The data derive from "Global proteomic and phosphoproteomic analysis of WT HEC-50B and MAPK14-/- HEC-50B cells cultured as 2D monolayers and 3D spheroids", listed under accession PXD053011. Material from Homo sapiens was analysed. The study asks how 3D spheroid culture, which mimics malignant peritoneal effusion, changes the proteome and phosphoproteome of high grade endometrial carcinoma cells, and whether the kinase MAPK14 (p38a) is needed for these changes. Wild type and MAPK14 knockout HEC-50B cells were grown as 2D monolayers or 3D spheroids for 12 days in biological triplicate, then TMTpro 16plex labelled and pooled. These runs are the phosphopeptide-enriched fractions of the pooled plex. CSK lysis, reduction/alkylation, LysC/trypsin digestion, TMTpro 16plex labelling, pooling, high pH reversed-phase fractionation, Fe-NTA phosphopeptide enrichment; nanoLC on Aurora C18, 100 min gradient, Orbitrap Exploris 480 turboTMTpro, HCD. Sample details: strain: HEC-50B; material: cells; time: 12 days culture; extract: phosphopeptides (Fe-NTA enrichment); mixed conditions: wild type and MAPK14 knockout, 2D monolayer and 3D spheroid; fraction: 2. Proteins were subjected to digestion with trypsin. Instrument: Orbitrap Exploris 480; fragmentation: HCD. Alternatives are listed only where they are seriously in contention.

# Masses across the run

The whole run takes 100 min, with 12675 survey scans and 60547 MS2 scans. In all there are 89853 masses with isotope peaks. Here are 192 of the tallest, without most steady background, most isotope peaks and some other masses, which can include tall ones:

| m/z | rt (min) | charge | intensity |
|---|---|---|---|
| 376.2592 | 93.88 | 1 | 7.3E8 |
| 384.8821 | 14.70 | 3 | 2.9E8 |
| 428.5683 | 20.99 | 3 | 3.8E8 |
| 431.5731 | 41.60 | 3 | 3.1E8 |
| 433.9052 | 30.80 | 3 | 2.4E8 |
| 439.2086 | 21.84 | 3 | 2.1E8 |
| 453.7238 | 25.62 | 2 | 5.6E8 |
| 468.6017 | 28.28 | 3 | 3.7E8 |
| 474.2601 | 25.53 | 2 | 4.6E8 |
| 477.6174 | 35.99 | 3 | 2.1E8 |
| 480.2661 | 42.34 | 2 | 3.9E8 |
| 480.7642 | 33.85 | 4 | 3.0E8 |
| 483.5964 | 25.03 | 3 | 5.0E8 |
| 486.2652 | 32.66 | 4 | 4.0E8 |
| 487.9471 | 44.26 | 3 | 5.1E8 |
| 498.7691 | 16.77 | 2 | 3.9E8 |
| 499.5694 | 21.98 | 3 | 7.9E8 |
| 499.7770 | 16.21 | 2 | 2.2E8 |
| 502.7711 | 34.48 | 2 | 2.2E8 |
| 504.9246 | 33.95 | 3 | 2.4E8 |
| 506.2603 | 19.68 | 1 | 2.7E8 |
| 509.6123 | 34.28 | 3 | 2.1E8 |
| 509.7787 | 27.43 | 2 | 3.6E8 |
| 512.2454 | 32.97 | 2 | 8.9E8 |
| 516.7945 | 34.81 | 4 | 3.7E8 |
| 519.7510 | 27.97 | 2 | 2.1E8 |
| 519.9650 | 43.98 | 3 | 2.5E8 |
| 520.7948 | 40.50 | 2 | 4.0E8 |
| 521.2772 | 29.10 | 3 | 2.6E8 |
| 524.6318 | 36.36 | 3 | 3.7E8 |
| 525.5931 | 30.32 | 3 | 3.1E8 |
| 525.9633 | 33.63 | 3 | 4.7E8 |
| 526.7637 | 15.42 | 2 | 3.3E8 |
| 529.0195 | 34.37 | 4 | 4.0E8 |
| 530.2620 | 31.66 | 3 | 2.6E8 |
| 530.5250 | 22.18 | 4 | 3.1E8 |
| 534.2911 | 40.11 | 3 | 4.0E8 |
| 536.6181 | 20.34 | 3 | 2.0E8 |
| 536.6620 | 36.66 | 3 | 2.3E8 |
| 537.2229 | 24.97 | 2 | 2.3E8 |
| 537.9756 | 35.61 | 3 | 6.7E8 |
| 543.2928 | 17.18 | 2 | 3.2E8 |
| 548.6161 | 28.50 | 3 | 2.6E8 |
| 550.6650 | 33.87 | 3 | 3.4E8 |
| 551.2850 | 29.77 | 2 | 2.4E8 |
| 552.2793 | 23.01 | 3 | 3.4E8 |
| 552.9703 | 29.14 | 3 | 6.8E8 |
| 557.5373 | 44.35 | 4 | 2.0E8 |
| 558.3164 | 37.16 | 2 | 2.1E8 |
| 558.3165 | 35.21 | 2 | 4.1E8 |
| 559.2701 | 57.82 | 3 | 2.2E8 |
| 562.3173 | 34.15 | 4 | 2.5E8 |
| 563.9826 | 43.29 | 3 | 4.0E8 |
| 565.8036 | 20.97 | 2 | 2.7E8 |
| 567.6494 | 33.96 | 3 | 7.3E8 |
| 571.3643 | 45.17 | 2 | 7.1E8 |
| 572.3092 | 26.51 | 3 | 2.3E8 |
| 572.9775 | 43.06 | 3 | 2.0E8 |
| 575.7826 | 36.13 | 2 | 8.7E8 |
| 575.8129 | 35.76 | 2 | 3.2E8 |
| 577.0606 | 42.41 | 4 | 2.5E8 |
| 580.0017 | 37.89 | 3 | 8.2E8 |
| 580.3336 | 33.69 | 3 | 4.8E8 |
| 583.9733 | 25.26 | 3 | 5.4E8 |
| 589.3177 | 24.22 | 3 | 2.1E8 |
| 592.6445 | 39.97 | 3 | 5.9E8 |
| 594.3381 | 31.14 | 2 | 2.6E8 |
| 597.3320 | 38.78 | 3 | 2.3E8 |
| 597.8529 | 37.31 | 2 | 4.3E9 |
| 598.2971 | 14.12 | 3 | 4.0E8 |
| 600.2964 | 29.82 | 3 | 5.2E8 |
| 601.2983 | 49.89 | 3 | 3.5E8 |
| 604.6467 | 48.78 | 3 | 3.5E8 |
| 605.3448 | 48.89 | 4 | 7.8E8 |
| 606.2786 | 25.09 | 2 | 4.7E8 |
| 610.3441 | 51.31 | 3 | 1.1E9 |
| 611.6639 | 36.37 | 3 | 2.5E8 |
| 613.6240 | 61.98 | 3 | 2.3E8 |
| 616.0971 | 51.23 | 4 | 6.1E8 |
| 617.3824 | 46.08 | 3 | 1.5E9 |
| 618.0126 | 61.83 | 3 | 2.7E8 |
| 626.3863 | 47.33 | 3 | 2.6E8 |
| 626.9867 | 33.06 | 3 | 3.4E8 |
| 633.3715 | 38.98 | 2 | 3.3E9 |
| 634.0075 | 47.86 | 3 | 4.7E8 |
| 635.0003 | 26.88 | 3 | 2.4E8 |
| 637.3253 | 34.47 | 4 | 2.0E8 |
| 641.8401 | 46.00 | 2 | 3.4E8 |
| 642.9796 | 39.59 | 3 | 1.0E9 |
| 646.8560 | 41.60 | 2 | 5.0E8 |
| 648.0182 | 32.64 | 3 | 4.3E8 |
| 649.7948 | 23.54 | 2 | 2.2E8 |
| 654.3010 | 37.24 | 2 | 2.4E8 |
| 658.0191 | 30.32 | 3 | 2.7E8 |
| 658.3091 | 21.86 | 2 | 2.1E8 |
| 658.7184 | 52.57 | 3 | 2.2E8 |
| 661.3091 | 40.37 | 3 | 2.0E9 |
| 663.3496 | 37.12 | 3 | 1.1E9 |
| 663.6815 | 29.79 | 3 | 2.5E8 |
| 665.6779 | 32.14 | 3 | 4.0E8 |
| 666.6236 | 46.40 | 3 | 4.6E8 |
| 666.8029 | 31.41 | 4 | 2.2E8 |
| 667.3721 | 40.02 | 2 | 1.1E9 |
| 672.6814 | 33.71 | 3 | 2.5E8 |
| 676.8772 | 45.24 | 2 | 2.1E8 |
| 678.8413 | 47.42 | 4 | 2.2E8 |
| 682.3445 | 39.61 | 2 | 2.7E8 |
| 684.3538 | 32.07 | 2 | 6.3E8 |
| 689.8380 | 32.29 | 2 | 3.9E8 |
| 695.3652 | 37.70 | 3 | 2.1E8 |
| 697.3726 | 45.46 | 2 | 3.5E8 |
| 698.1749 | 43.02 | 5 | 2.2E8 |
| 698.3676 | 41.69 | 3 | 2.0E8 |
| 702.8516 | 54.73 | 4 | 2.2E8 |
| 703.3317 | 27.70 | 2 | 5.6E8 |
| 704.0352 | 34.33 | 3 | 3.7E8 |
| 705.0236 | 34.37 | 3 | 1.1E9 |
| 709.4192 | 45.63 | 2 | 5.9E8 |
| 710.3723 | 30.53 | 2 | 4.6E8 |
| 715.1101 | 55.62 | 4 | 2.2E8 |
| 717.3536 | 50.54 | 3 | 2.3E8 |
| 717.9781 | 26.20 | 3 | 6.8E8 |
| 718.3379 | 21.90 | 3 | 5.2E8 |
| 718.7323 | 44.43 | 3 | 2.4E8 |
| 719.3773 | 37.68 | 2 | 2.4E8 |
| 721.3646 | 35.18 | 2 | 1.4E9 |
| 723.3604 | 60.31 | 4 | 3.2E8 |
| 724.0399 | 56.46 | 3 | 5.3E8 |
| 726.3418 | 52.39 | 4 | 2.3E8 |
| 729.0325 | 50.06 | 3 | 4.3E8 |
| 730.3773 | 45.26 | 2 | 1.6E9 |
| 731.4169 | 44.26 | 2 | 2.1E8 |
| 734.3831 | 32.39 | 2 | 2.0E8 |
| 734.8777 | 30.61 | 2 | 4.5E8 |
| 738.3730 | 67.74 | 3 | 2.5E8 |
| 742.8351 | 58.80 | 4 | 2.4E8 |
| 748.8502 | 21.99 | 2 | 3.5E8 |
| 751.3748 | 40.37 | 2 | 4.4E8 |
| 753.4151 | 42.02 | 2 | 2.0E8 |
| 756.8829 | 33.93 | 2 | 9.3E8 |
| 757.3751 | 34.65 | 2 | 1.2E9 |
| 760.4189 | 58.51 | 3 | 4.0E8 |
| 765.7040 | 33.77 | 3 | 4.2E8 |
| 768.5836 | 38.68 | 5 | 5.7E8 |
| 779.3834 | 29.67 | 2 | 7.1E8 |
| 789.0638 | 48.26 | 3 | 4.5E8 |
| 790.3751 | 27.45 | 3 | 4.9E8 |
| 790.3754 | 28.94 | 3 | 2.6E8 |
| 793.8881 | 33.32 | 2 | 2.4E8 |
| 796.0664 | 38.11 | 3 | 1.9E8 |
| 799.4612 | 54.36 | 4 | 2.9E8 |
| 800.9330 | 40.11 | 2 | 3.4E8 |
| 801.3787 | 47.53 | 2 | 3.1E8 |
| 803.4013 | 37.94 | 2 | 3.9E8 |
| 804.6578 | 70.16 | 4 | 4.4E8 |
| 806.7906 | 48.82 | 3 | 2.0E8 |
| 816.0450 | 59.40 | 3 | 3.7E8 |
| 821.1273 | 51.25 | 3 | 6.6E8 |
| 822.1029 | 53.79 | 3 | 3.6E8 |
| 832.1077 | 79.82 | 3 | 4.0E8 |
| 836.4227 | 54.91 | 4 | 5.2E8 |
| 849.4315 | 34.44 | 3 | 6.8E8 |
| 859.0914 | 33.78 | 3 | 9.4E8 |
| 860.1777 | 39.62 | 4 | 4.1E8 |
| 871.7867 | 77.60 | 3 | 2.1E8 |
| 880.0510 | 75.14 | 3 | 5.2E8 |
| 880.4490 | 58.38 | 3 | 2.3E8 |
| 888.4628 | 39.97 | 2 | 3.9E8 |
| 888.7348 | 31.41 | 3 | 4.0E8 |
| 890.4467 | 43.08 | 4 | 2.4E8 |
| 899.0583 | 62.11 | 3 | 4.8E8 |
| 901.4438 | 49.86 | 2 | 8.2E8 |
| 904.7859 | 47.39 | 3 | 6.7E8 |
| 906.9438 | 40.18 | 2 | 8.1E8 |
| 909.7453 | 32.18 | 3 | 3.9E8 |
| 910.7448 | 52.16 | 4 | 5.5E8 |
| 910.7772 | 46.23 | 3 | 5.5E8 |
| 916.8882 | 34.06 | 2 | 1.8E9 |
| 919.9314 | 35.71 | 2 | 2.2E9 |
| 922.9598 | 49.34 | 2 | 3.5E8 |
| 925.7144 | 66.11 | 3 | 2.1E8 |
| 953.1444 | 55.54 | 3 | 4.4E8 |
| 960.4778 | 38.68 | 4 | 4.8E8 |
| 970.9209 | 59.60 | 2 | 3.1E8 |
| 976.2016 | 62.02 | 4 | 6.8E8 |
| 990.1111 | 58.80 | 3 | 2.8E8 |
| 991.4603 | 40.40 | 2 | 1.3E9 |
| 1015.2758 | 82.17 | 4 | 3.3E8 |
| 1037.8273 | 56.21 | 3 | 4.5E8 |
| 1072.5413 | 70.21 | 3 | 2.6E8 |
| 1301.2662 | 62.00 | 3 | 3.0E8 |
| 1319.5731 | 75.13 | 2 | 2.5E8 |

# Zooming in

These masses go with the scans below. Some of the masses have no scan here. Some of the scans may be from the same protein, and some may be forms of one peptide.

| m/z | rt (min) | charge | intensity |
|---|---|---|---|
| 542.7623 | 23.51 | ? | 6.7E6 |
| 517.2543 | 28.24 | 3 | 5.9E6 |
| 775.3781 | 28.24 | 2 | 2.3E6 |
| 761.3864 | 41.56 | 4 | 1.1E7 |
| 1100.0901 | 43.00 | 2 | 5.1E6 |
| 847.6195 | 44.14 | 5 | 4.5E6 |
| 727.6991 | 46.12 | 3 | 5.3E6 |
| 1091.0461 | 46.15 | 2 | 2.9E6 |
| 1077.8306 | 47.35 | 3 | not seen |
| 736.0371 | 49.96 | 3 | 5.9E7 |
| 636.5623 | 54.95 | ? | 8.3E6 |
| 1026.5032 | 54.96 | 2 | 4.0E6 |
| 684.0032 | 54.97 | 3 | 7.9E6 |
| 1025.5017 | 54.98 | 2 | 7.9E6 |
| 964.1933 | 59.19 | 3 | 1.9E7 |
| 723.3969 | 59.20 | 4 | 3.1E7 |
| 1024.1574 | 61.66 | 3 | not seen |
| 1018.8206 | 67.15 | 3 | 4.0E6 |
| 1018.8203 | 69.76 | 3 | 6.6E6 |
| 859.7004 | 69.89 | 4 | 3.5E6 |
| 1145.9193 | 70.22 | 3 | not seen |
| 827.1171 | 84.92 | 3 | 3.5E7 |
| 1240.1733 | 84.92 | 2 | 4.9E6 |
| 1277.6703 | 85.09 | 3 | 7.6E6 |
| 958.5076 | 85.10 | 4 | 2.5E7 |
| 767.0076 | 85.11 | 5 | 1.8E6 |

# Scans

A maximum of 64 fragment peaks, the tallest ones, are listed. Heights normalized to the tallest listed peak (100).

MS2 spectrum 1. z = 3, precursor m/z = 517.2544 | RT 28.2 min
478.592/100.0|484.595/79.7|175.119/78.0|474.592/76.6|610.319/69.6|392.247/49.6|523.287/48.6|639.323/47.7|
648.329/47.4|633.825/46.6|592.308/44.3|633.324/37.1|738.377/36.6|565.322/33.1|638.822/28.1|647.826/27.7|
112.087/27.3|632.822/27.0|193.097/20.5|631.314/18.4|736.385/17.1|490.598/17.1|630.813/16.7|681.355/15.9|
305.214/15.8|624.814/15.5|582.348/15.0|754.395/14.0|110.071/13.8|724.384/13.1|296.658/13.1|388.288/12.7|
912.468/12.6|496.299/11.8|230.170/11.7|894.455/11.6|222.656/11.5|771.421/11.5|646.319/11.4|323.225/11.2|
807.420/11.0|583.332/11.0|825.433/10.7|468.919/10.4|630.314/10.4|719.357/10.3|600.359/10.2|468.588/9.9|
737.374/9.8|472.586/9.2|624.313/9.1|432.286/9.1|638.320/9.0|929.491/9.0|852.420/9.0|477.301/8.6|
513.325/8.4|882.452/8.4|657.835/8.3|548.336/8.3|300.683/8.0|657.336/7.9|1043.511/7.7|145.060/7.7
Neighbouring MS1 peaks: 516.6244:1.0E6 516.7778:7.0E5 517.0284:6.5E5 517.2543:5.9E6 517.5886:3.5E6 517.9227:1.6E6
Likeliest peptide: [TMTpro]-SMSAGNSS[Phospho]LRR, 85% or [TMTpro]-SMSAGNS[Phospho]SLRR, 15%
The peaks do not settle the modification site.
Peak annotations for the first candidate: 175.119 = y1 +R; 222.656 = y3^2 +LR; 392.247 = b1 +[TMTpro]-S; 523.287 = b2 +M; 610.319 = b3 +S; 681.355 = b4 +A; 738.377 = b5 +G; 852.420 = b6 +N; 513.325 = y4-98; 600.359 = y5-98; 300.683 = y5-98^2; 771.421 = y7-98; 929.491 = y9-98; 592.308 = b3-18; 484.595 = prec-98^3; 112.087 = R-17 immonium; 305.214 = whole tag

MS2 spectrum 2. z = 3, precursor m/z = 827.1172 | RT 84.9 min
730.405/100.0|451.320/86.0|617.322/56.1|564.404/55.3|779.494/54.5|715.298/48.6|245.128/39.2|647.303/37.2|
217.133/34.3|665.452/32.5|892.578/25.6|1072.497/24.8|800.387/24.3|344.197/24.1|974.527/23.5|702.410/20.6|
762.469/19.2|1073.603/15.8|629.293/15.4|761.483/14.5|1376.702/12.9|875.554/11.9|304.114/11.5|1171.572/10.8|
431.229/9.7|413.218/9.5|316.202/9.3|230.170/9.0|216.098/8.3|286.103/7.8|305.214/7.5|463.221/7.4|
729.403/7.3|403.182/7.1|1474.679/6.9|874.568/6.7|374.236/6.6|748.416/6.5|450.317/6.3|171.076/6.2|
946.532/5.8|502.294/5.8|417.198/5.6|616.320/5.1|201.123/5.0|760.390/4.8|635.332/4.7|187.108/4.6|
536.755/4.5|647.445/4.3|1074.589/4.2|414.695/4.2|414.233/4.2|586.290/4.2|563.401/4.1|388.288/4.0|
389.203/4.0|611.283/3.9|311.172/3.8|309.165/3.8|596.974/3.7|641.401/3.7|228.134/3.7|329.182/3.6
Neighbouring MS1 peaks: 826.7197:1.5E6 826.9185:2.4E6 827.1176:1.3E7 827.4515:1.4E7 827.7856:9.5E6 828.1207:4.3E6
Likeliest peptide: [TMTpro]-S[Phospho]QDIPFVSTDIINTLK[TMTpro], 99%
Peak annotations: 451.320 = y1 +K[TMTpro]; 564.404 = y2 +L; 665.452 = y3 +T; 779.494 = y4 +N; 892.578 = y5 +I; 715.298 = b3 +[TMTpro]-S[Phospho]QD; 1072.497 = b6 +IPF; 1171.572 = b7 +V; 1474.679 = b10 +STD; 647.445 = y3-18; 761.483 = y4-18; 762.469 = y4-17; 874.568 = y5-18; 875.554 = y5-17; 502.294 = b2-98; 617.322 = b3-98; 730.405 = b4-98; 974.527 = b6-98; 1073.603 = b7-98; 1376.702 = b10-98; 187.108 = internal VS; 216.098 = internal NT; 217.133 = internal PF-28; 228.134 = internal IN; 245.128 = internal PF; 286.103 = internal STD-18; 304.114 = internal STD; 311.172 = internal INT-18; 329.182 = internal INT; 344.197 = internal PFV; 403.182 = internal VSTD; 417.198 = internal STDI; 431.229 = internal PFVS; 647.303 = internal PFVSTD; 305.214 = whole tag

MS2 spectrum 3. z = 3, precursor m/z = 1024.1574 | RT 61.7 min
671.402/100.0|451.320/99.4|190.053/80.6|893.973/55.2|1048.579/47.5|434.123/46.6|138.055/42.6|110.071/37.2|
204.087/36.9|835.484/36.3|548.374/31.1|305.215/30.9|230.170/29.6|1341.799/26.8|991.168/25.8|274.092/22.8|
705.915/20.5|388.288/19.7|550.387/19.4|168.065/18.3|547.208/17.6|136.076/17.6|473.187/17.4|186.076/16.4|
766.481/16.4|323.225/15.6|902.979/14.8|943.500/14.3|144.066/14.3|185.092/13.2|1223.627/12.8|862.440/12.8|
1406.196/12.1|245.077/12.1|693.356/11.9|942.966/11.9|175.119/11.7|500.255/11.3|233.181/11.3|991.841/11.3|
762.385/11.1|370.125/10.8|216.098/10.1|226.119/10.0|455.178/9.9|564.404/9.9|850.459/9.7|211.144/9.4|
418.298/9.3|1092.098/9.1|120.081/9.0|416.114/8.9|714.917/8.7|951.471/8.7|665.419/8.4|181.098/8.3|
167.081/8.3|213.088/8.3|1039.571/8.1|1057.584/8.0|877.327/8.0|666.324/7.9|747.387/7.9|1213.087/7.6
Likeliest peptide: [Acetyl]-M[Oxidation]EDLDQSPLVSSSDS[Phospho]PPRPQPAFK[TMTpro], 55% or [Acetyl]-M[Oxidation]EDLDQSPLVSS[Phospho]SDSPPRPQPAFK[TMTpro], 20% or [Acetyl]-M[Oxidation]EDLDQSPLVSSS[Phospho]DSPPRPQPAFK[TMTpro], 15%
The peaks do not settle the modification site.
Peak annotations for the first candidate: 451.320 = y1 +K[TMTpro]; 766.481 = y4 +PAF; 1341.799 = y9; 671.402 = y9^2; 942.966 = y14^2; 190.053 = b1 +[Acetyl]-M[Oxidation]; 434.123 = b3 +ED; 547.208 = b4 +L; 877.327 = b7 +DQS; 705.915 = y10-98^2; 850.459 = y13-98^2; 893.973 = y14-98^2; 1048.579 = y17-98^2; 1092.098 = y18-98^2; 370.125 = b3-64; 416.114 = b3-18; 167.081 = internal SP-18; 185.092 = internal SP; 211.144 = internal PL; 216.098 = internal QS; 226.119 = internal PQ; 245.077 = internal ED; 473.187 = internal EDLD; 120.081 = F immonium; 305.215 = whole tag

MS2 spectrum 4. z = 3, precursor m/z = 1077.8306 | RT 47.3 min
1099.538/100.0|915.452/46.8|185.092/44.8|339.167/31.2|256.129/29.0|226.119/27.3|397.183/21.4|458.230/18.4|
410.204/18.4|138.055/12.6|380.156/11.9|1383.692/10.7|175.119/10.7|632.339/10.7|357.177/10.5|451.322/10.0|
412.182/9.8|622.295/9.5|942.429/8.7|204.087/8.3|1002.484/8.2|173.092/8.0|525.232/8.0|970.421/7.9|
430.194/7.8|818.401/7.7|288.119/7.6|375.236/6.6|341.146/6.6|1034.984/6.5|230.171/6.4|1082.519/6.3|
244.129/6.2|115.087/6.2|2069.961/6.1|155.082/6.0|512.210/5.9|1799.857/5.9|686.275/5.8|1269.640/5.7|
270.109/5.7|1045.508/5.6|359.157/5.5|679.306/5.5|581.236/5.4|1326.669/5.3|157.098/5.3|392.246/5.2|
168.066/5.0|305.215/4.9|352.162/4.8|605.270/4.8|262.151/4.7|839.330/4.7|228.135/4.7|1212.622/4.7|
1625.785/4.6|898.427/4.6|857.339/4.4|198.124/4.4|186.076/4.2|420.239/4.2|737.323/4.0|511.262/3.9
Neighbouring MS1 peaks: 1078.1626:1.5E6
Likeliest peptide: [TMTpro]-DDSNEEENK[TMTpro]DS[Phospho]LVDDEEEK[TMTpro], 40% or [TMTpro]-DDS[Phospho]NEEENK[TMTpro]DSLVDDEEEK[TMTpro], 10% or [TMTpro]-DHHSTHYRASEEEPEY[Phospho]GEEIK[TMTpro], 5%
Peak annotations for the first candidate: 451.322 = y1 +K[TMTpro]; 420.239 = b1 +[TMTpro]-D; 622.295 = b3 +DS; 1082.519 = b13^2; 392.246 = a1; 305.215 = whole tag

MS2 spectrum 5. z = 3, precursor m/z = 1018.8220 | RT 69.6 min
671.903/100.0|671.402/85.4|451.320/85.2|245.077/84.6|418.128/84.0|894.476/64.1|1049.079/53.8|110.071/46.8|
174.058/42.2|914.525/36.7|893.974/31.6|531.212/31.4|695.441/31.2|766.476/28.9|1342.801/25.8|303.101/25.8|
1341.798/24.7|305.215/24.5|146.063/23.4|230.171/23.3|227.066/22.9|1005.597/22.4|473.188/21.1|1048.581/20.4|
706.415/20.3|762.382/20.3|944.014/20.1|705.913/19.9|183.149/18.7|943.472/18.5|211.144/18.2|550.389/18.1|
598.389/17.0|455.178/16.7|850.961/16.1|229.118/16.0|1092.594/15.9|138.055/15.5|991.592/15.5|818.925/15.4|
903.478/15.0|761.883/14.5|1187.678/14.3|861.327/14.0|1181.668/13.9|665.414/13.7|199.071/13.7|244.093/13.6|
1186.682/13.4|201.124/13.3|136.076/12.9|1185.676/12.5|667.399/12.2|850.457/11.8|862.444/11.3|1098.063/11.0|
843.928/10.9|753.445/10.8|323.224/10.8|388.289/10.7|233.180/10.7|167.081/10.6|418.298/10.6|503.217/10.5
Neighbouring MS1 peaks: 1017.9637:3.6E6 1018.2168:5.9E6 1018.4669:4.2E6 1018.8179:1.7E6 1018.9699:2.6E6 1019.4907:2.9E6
Likeliest peptide: [Acetyl]-MEDLDQSPLVSSSDS[Phospho]PPRPQPAFK[TMTpro], 95%
Peak annotations: 451.320 = y1 +K[TMTpro]; 598.389 = y2 +F; 766.476 = y4 +PA; 991.592 = y6 +PQ; 1341.798 = y9 +PPR; 671.402 = y9^2; 174.058 = b1 +[Acetyl]-M; 303.101 = b2 +E; 418.128 = b3 +D; 531.212 = b4 +L; 861.327 = b7 +DQS; 705.913 = y10-98^2; 850.457 = y13-98^2; 893.974 = y14-98^2; 1048.581 = y17-98^2; 146.063 = a1; 503.217 = a4; 473.188 = internal EDLD; 305.215 = whole tag; 671.903 = y9^2 isotope; 706.415 = y10-98^2 isotope; 850.961 = y13-98^2 isotope; 894.476 = y14-98^2 isotope; 1342.801 = y9 isotope

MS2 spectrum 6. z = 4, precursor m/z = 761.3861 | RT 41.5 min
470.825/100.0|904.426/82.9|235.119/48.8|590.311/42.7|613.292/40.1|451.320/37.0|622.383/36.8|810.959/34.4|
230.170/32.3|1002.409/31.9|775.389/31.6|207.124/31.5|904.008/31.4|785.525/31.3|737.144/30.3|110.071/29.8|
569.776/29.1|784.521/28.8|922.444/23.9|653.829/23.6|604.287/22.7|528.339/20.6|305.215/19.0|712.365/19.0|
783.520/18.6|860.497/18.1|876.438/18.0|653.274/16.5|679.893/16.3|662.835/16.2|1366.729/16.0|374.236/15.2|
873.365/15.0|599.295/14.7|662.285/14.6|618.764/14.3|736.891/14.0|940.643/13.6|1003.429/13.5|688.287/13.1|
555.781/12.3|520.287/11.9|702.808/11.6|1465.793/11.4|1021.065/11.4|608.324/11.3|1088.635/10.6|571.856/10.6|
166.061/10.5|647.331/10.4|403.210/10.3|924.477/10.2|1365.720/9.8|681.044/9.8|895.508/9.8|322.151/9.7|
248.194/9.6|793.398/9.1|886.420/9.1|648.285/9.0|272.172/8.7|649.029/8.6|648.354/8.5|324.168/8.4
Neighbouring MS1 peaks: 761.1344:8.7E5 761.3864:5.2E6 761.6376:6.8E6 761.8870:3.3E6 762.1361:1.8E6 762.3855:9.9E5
Likeliest peptide: [TMTpro]-S[Phospho]TDGQEPHSVVYDTSNGK[TMTpro]K[TMTpro] via the M+1 peak, 40%
Peak annotations: 451.320 = y1 +K[TMTpro]; 940.643 = y3 +GK[TMTpro]; 470.825 = y3^2; 688.287 = b3 +[TMTpro]-S[Phospho]TD; 873.365 = b5 +GQ; 1002.409 = b6 +E; 618.764 = b8^2 +PH; 662.285 = b9^2 +S; 590.311 = b3-98; 647.331 = b4-98; 775.389 = b5-98; 904.426 = b6-98; 569.776 = b8-98^2; 613.292 = b9-98^2; 653.274 = b9-18^2; 702.808 = b10-18^2; 712.365 = b11-98^2; 207.124 = internal PH-28; 235.119 = internal PH; 322.151 = internal PHS; 324.168 = internal HSV; 520.287 = internal PHSVV; 110.071 = H immonium; 305.215 = whole tag

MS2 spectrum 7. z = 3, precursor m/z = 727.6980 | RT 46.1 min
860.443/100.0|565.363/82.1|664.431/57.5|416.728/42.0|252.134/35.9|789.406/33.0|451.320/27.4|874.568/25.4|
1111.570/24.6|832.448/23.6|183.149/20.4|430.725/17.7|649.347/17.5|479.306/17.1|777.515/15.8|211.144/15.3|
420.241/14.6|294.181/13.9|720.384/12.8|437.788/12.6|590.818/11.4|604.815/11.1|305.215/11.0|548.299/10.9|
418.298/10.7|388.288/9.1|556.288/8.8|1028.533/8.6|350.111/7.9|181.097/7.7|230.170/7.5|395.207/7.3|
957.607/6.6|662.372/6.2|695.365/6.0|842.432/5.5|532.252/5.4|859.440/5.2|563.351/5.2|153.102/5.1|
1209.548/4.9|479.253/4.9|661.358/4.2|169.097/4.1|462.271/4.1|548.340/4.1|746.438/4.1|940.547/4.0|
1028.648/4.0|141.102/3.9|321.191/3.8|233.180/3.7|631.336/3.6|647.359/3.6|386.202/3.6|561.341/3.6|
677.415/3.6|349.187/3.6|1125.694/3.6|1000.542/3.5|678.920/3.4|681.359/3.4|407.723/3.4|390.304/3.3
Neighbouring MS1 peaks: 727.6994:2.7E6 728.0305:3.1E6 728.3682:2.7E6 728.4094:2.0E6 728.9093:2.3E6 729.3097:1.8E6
Likeliest peptide: [TMTpro]-DQTAS[Phospho]APAT[Phospho]PLVNK[TMTpro], 99%
Peak annotations: 451.320 = y1 +K[TMTpro]; 565.363 = y2 +N; 664.431 = y3 +V; 777.515 = y4 +L; 874.568 = y5 +P; 437.788 = y5^2; 420.241 = b1 +[TMTpro]-D; 548.299 = b2 +Q; 649.347 = b3 +T; 720.384 = b4 +A; 548.340 = y2-17; 957.607 = y6-98; 479.306 = y6-98^2; 1028.648 = y7-98; 1125.694 = y8-98; 563.351 = y8-98^2; 832.448 = y13-98^2; 631.336 = b3-18; 789.406 = b5-98; 860.443 = b6-98; 1028.533 = b8-98; 1209.548 = b9-98; 141.102 = internal AP-28; 169.097 = internal AP; 183.149 = internal PL-28; 211.144 = internal PL; 350.111 = internal PAT[Phospho]; 305.215 = whole tag

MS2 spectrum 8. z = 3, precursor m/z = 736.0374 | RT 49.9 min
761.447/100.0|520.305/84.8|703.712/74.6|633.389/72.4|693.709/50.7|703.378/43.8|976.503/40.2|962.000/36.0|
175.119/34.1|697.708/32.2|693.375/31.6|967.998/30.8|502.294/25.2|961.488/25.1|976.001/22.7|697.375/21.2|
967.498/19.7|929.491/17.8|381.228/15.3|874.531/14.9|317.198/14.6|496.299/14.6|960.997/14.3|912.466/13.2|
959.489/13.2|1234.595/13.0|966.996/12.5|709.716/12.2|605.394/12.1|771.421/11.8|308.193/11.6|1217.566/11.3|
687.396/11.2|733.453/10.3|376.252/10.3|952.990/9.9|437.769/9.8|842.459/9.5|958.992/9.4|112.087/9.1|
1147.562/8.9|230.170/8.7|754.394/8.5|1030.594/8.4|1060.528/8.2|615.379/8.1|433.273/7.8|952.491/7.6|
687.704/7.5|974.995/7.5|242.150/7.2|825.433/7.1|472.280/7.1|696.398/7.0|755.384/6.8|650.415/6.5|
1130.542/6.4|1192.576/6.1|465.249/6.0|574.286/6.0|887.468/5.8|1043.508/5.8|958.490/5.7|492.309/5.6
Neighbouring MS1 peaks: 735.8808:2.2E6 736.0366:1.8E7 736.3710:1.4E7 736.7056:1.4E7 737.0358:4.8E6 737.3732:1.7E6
Likeliest peptide: [TMTpro]-AGSLQLSSMSAGNSS[Phospho]LRR, 50% or [TMTpro]-AGSLQLSSMSAGNS[Phospho]SLRR, 45%
The peaks do not settle the modification site.
Peak annotations for the first candidate: 175.119 = y1 +R; 376.252 = b1 +[TMTpro]-A; 433.273 = b2 +G; 520.305 = b3 +S; 633.389 = b4 +L; 761.447 = b5 +Q; 874.531 = b6 +L; 771.421 = y7-98; 842.459 = y8-98; 929.491 = y9-98; 465.249 = y9-98^2; 1060.528 = y10-98; 1147.562 = y11-98; 574.286 = y11-98^2; 1234.595 = y12-98; 502.294 = b3-18; 615.379 = b4-18; 1030.594 = b8-18; 492.309 = a3; 605.394 = a4; 733.453 = a5; 703.378 = prec-98^3; 242.150 = internal LQ; 112.087 = R-17 immonium; 703.712 = prec-98^3 isotope

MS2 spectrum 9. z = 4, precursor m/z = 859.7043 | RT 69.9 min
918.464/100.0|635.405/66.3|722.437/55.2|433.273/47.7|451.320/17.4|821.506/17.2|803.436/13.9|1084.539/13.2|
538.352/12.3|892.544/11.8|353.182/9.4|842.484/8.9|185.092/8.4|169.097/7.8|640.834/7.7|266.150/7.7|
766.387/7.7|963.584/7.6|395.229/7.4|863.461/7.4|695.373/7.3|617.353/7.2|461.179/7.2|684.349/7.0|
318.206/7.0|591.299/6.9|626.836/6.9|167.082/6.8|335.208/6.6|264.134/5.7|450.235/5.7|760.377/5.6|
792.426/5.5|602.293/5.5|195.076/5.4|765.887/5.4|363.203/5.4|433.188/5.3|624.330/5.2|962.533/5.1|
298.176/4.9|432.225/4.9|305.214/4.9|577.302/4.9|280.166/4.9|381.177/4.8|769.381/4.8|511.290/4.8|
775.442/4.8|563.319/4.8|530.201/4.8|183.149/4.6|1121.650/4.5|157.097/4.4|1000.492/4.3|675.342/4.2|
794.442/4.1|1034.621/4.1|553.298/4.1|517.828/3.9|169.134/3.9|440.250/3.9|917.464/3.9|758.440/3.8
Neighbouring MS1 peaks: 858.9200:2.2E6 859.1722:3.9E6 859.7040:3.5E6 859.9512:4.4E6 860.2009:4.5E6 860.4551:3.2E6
Likeliest peptide: [TMTpro]-QPSWDPS[Phospho]PVSSTVPAPSPLSAAAVSPSK[TMTpro], 90%
Peak annotations: 451.320 = y1 +K[TMTpro]; 538.352 = y2 +S; 635.405 = y3 +P; 318.206 = y3^2; 722.437 = y4 +S; 821.506 = y5 +V; 892.544 = y6 +A; 963.584 = y7 +A; 1034.621 = y8 +A; 1121.650 = y9 +S; 758.440 = y13^2; 842.484 = y15^2 +PA; 433.273 = b1 +[TMTpro]-Q; 617.353 = b3 +PS; 803.436 = b4 +W; 918.464 = b5 +D; 1084.539 = b7-98; 775.442 = a4; 157.097 = internal PS-28; 167.082 = internal PS-18; 169.097 = internal PA; 185.092 = internal PS; 266.150 = internal PAP; 280.166 = internal TVP-18; 298.176 = internal TVP; 353.182 = internal PAPS; 395.229 = internal PSPL; 440.250 = internal PLSAA; 450.235 = internal PAPSP; 461.179 = internal PS[Phospho]PV; 511.290 = internal PLSAAA; 553.298 = internal PSPLSA; 563.319 = internal PAPSPL; 305.214 = whole tag

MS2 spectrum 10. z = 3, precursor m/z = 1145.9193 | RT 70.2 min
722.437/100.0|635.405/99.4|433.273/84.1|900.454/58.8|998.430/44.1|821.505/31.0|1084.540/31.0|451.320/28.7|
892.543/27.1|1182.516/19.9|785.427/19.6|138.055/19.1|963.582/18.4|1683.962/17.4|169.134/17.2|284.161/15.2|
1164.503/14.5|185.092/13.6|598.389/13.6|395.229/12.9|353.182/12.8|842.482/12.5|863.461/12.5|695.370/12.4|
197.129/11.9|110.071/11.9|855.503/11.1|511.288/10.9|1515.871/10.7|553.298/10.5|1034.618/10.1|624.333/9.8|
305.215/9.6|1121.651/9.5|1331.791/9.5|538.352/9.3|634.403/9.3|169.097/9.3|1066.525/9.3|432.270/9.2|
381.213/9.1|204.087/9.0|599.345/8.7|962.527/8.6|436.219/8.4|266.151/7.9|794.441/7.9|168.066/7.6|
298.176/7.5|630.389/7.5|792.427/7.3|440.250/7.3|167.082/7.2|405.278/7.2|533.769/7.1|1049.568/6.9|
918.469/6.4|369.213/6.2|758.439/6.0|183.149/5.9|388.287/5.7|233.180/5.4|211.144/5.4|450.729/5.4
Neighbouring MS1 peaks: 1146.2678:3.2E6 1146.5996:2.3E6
Same neutral mass as scan 9, in a different charge state and at about the same time. A modification may sit on another residue here, which would move the fragments between the two sites. Shared peaks include that scan's y4, y5, y6, y7, y8, y9, y13^2 and y15^2.
Likeliest peptide: [TMTpro]-QPS[Phospho]WDPSPVSSTVPAPSPLSAAAVSPSK[TMTpro], 90%
Peak annotations: 451.320 = y1 +K[TMTpro]; 538.352 = y2 +S; 635.405 = y3 +P; 722.437 = y4 +S; 821.505 = y5 +V; 892.543 = y6 +A; 963.582 = y7 +A; 1034.618 = y8 +A; 1121.651 = y9 +S; 1331.791 = y11 +PL; 1515.871 = y13 +PS; 758.439 = y13^2; 1683.962 = y15 +PA; 842.482 = y15^2; 433.273 = b1 +[TMTpro]-Q; 998.430 = b5; 1182.516 = b7 +PS; 599.345 = b3-98; 785.427 = b4-98; 900.454 = b5-98; 1084.540 = b7-98; 1164.503 = b7-18; 405.278 = a1; 167.082 = internal PS-18; 169.097 = internal PA; 169.134 = internal PV-28; 183.149 = internal PL-28; 185.092 = internal PS; 197.129 = internal PV; 211.144 = internal PL; 266.151 = internal PAP; 284.161 = internal SPV; 298.176 = internal TVP; 353.182 = internal PAPS; 369.213 = internal TVPA; 381.213 = internal PSPV; 395.229 = internal PSPL; 440.250 = internal PLSAA; 511.288 = internal PLSAAA; 553.298 = internal PSPLSA; 305.215 = whole tag

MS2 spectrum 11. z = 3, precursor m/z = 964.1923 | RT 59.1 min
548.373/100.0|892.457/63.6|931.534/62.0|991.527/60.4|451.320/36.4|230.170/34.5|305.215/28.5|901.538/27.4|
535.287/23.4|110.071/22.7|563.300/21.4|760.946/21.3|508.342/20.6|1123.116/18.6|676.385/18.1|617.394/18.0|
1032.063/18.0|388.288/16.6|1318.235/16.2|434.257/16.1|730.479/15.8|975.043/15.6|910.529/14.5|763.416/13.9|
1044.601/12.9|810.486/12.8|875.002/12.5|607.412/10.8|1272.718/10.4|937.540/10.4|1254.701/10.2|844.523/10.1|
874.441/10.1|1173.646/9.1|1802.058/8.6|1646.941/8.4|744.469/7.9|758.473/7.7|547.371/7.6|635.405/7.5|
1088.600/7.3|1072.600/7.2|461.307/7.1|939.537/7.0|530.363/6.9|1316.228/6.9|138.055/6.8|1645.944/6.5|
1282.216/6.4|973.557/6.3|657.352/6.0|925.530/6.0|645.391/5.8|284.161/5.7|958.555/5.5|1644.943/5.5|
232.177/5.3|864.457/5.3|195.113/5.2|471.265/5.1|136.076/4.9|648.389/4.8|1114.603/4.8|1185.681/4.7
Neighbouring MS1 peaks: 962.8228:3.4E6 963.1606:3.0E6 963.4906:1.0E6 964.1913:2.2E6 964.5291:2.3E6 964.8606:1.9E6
Likeliest peptide: [TMTpro]-EELSEVPK[TMTpro]VEAENIS[Phospho]PK[TMTpro], 99%
Peak annotations: 451.320 = y1 +K[TMTpro]; 548.373 = y2 +P; 434.257 = b1 +[TMTpro]-E; 563.300 = b2 +E; 676.385 = b3 +L; 763.416 = b4 +S; 892.457 = b5 +E; 991.527 = b6 +V; 760.946 = b8^2 +PK[TMTpro]; 810.486 = b9^2 +V; 875.002 = b10^2 +E; 910.529 = b11^2 +A; 975.043 = b12^2 +E; 1032.063 = b13^2 +N; 530.363 = y2-18; 617.394 = y3-98; 730.479 = y4-98; 844.523 = y5-98; 973.557 = y6-98; 1044.601 = y7-98; 1173.646 = y8-98; 1272.718 = y9-98; 1802.058 = y11-98; 901.538 = y11-98^2; 874.441 = b5-18; 1123.116 = b15-98^2; 648.389 = a3; 931.534 = prec-98^3; 758.473 = internal EVPK[TMTpro]; 958.555 = internal PK[TMTpro]VEAE; 305.215 = whole tag

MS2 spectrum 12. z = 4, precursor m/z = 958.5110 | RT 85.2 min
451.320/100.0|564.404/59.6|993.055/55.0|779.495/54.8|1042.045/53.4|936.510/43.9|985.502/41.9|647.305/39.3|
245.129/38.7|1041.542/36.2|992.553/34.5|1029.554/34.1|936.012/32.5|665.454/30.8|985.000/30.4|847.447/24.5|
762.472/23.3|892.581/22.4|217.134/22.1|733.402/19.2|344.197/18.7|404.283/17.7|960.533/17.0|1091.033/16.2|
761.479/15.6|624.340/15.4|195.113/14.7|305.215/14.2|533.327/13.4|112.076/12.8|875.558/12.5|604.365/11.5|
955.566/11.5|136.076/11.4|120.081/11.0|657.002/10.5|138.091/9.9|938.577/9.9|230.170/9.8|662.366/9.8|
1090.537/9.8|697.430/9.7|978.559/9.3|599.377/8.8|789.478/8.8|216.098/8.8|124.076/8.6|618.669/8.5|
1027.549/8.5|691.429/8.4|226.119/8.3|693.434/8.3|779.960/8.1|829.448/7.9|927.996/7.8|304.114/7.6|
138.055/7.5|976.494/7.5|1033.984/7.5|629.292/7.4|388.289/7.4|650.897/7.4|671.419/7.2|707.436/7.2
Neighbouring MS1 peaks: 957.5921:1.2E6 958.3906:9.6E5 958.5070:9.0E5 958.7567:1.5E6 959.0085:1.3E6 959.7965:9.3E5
Against scan 2, the neutral mass is about 1351.69 Da heavier. Shared peaks include scan 2's y1, y2, y3, y4 and y5.
Likeliest peptide: [TMTpro]-VEAENIS[Phospho]PK[TMTpro]S[Phospho]QDIPFVSTDIINTLK[TMTpro], 98%
Peak annotations: 451.320 = y1 +K[TMTpro]; 564.404 = y2 +L; 665.454 = y3 +T; 779.495 = y4 +N; 892.581 = y5 +I; 404.283 = b1 +[TMTpro]-V; 533.327 = b2 +E; 604.365 = b3 +A; 733.402 = b4 +E; 847.447 = b5 +N; 960.533 = b6 +I; 1033.984 = b12^2; 1090.537 = b13^2 +I; 761.479 = y4-18; 762.472 = y4-17; 875.558 = y5-17; 829.448 = b5-18; 1029.554 = b7-98; 779.960 = b9-98^2; 985.000 = b12-98^2; 1041.542 = b13-98^2; 216.098 = internal NT; 217.134 = internal PF-28; 245.129 = internal PF; 304.114 = internal STD; 344.197 = internal PFV; 647.305 = internal PFVSTD; 120.081 = F immonium; 305.215 = whole tag; 985.502 = b12-98^2 isotope; 1042.045 = b13-98^2 isotope; 1091.033 = b13^2 isotope

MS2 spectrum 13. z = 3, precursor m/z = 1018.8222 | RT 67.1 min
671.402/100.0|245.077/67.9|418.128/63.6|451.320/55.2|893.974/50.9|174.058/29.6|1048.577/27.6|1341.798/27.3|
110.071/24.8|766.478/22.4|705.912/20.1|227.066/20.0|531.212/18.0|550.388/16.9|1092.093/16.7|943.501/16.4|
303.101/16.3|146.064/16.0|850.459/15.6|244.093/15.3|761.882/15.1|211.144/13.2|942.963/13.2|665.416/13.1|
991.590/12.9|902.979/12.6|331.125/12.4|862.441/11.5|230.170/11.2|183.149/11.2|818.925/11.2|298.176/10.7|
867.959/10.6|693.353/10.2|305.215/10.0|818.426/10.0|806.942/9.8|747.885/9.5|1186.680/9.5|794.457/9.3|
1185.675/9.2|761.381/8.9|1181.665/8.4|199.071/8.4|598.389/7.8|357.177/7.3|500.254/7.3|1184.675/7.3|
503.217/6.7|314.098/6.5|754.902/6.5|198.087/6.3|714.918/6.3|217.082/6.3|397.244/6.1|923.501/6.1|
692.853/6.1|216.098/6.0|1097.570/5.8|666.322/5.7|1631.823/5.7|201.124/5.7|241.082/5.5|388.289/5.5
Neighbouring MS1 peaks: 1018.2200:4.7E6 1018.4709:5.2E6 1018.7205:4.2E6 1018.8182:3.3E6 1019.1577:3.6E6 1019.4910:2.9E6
Same precursor as scan 5, but 3 min earlier. Shared peaks include scan 5's b3, b4, y1, y2, y4, y6, y9 and y9^2.
Likeliest peptide: [Acetyl]-MEDLDQSPLVSSSDS[Phospho]PPRPQPAFK[TMTpro], 95%
Peak annotations: 451.320 = y1 +K[TMTpro]; 598.389 = y2 +F; 766.478 = y4 +PA; 991.590 = y6 +PQ; 1341.798 = y9 +PPR; 671.402 = y9^2; 754.902 = y10^2 +S[Phospho]; 942.963 = y14^2; 1097.570 = y17^2 +PLV; 174.058 = b1 +[Acetyl]-M; 303.101 = b2 +E; 418.128 = b3 +D; 531.212 = b4 +L; 705.912 = y10-98^2; 806.942 = y12-98^2; 850.459 = y13-98^2; 893.974 = y14-98^2; 943.501 = y15-98^2; 1048.577 = y17-98^2; 1092.093 = y18-98^2; 146.064 = a1; 503.217 = a4; 183.149 = internal PL-28; 198.087 = internal QS-18; 211.144 = internal PL; 216.098 = internal QS; 217.082 = internal ED-28; 227.066 = internal ED-18; 244.093 = internal DQ; 245.077 = internal ED; 298.176 = internal SPL; 331.125 = internal DQS; 357.177 = internal LDQ; 397.244 = internal SPLV; 305.215 = whole tag

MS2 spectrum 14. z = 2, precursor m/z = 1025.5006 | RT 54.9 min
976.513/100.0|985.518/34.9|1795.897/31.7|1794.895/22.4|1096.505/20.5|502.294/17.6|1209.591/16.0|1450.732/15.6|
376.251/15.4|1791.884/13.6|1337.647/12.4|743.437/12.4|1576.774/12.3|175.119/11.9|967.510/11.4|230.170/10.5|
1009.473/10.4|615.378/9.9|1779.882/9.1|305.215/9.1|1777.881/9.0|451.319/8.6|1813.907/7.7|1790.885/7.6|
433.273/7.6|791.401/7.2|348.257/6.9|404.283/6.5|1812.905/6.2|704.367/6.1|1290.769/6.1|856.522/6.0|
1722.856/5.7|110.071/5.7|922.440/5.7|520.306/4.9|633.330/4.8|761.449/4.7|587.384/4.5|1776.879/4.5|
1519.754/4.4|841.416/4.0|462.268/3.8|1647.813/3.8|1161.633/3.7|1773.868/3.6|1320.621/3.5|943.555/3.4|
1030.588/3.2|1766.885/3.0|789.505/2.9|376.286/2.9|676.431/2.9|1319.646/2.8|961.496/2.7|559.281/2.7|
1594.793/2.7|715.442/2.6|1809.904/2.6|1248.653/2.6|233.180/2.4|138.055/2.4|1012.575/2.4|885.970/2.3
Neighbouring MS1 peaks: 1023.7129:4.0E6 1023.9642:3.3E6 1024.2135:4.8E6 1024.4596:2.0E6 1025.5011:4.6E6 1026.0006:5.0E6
Likeliest peptide: [TMTpro]-AGS[Phospho]LQLSSMSAGNSSLR, 99%
Peak annotations: 175.119 = y1 +R; 462.268 = y4 +SSL; 633.330 = y6 +GN; 704.367 = y7 +A; 791.401 = y8 +S; 922.440 = y9 +M; 1009.473 = y10 +S; 1096.505 = y11 +S; 1209.591 = y12 +L; 1337.647 = y13 +Q; 1450.732 = y14 +L; 376.251 = b1 +[TMTpro]-A; 433.273 = b2 +G; 841.416 = b5 +S[Phospho]LQ; 559.281 = y5-17; 1319.646 = y13-18; 1320.621 = y13-17; 1519.754 = y15-98; 1576.774 = y16-98; 502.294 = b3-98; 615.378 = b4-98; 743.437 = b5-98; 856.522 = b6-98; 943.555 = b7-98; 1030.588 = b8-98; 1161.633 = b9-98; 1248.653 = b10-98; 348.257 = a1; 976.513 = prec-98^2; 305.215 = whole tag

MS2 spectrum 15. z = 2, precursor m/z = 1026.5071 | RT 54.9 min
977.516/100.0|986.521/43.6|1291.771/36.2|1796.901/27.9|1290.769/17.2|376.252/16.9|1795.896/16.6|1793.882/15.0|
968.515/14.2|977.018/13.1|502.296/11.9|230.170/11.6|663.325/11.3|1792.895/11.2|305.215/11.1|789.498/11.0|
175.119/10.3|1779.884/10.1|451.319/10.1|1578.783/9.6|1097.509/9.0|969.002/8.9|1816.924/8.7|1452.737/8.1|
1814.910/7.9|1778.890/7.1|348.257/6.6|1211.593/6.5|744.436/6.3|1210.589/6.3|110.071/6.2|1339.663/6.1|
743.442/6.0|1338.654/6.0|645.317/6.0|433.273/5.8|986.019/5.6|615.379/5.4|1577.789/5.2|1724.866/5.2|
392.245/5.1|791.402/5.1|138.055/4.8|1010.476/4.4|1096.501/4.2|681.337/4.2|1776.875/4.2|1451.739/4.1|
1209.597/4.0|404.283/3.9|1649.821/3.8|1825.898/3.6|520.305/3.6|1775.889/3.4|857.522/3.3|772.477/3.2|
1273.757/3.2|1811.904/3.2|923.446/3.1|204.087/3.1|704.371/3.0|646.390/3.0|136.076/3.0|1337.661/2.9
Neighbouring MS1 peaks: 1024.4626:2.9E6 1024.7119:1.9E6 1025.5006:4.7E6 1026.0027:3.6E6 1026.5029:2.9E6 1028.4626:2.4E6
Likeliest peptide: [TMTpro]-AGS[Phospho]LQLSSMSAGNSSLR via the M+2 peak, 90%
Peak annotations: 175.119 = y1 +R; 704.371 = y7; 791.402 = y8 +S; 1096.501 = y11 +SSM; 1209.597 = y12 +L; 1337.661 = y13 +Q; 376.252 = b1 +[TMTpro]-A; 433.273 = b2 +G; 502.296 = b3-98; 615.379 = b4-98; 743.442 = b5-98; 1577.789 = b14-98; 348.257 = a1; 305.215 = whole tag; 1097.509 = y11 isotope; 1338.654 = y13 isotope; 1339.663 = y13 2nd isotope; 1578.783 = b14-98 isotope

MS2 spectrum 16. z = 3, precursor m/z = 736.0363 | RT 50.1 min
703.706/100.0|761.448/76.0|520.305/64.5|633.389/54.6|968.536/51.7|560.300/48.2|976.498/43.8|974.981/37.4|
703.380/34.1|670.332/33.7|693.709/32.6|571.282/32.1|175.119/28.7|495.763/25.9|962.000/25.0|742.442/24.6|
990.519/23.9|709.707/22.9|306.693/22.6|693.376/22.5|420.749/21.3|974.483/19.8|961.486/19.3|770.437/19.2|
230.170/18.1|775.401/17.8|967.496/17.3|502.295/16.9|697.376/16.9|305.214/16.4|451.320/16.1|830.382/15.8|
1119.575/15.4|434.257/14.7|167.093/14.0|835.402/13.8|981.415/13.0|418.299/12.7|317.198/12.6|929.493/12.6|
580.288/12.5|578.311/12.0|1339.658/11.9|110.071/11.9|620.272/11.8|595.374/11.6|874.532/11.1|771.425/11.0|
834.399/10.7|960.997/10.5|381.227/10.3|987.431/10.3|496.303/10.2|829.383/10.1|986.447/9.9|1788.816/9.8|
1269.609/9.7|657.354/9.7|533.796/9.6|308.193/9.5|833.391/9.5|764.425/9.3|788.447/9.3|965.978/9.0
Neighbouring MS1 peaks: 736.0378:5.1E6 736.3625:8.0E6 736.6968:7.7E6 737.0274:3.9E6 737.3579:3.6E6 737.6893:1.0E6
Likeliest peptide: [TMTpro]-AGSLQLSSMSAGNSS[Phospho]LRR, 45% or [TMTpro]-AGSLQLSSMSAGNS[Phospho]SLRR, 40%
The peaks do not settle the modification site.
Peak annotations for the first candidate: 175.119 = y1 +R; 520.305 = b3 +[TMTpro]-AGS; 633.389 = b4 +L; 761.448 = b5 +Q; 874.532 = b6 +L; 771.425 = y7-98; 929.493 = y9-98; 502.295 = b3-18; 703.380 = prec-98^3; 305.214 = whole tag

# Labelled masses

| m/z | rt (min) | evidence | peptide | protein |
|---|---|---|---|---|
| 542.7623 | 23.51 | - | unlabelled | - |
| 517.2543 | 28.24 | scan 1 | [TMTpro]-SMSAGNSS[Phospho]LRR (site uncertain) | COBLL1 |
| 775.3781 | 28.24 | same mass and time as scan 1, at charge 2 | [TMTpro]-SMSAGNSS[Phospho]LRR (site uncertain) | COBLL1 |
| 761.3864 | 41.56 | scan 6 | [TMTpro]-S[Phospho]TDGQEPHSVVYDTSNGK[TMTpro]K[TMTpro] via the M+1 peak (only a guess) | COBLL1, if the peptide is right |
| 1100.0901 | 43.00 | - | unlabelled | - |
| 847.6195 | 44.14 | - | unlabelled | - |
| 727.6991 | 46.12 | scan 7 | [TMTpro]-DQTAS[Phospho]APAT[Phospho]PLVNK[TMTpro] | COBLL1 |
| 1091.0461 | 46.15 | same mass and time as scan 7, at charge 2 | [TMTpro]-DQTAS[Phospho]APAT[Phospho]PLVNK[TMTpro] | COBLL1 |
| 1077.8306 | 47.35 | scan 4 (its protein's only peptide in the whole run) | [TMTpro]-DDSNEEENK[TMTpro]DS[Phospho]LVDDEEEK[TMTpro] (only a guess) | TMX4, if the peptide is right (rests on one peptide) |
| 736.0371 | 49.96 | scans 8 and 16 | [TMTpro]-AGSLQLSSMSAGNSS[Phospho]LRR (site uncertain) | COBLL1 |
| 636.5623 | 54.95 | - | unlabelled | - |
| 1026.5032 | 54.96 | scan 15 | [TMTpro]-AGS[Phospho]LQLSSMSAGNSSLR via the M+2 peak | COBLL1 |
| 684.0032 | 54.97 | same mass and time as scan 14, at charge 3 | [TMTpro]-AGS[Phospho]LQLSSMSAGNSSLR | COBLL1 |
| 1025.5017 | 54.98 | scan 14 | [TMTpro]-AGS[Phospho]LQLSSMSAGNSSLR | COBLL1 |
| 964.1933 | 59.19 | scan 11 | [TMTpro]-EELSEVPK[TMTpro]VEAENIS[Phospho]PK[TMTpro] | COBLL1 |
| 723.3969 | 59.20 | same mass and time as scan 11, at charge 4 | [TMTpro]-EELSEVPK[TMTpro]VEAENIS[Phospho]PK[TMTpro] | COBLL1 |
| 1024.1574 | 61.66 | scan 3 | [Acetyl]-M[Oxidation]EDLDQSPLVSSSDS[Phospho]PPRPQPAFK[TMTpro] (site uncertain) | RTN4 |
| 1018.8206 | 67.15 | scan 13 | [Acetyl]-MEDLDQSPLVSSSDS[Phospho]PPRPQPAFK[TMTpro] | RTN4 |
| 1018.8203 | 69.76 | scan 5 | [Acetyl]-MEDLDQSPLVSSSDS[Phospho]PPRPQPAFK[TMTpro] | RTN4 |
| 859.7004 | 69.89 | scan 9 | [TMTpro]-QPSWDPS[Phospho]PVSSTVPAPSPLSAAAVSPSK[TMTpro] | RTN4 |
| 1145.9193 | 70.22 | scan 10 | [TMTpro]-QPS[Phospho]WDPSPVSSTVPAPSPLSAAAVSPSK[TMTpro] | RTN4 |
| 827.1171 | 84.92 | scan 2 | [TMTpro]-S[Phospho]QDIPFVSTDIINTLK[TMTpro] | COBLL1 |
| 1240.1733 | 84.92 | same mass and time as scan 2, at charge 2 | [TMTpro]-S[Phospho]QDIPFVSTDIINTLK[TMTpro] | COBLL1 |
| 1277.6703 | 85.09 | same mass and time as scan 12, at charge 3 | [TMTpro]-VEAENIS[Phospho]PK[TMTpro]S[Phospho]QDIPFVSTDIINTLK[TMTpro] | COBLL1 |
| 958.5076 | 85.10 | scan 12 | [TMTpro]-VEAENIS[Phospho]PK[TMTpro]S[Phospho]QDIPFVSTDIINTLK[TMTpro] | COBLL1 |
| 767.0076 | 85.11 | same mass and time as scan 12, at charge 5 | [TMTpro]-VEAENIS[Phospho]PK[TMTpro]S[Phospho]QDIPFVSTDIINTLK[TMTpro] | COBLL1 |

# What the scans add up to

- Scans 1, 2, 7, 8, 11, 12, 14, 15 and 16: 7 peptides of Cordon-bleu protein-like 1 (COBLL1, Q53SF7). These scans cover residues 252-265, 342-359 and 424-456 of its 1128 residues. Scan 6 may belong here too.
- Scans 3, 5, 9, 10 and 13: 2 peptides of Reticulon-4 (RTN4, Q9NQC3). These scans cover residues 1-24 and 105-132 of its 1192 residues.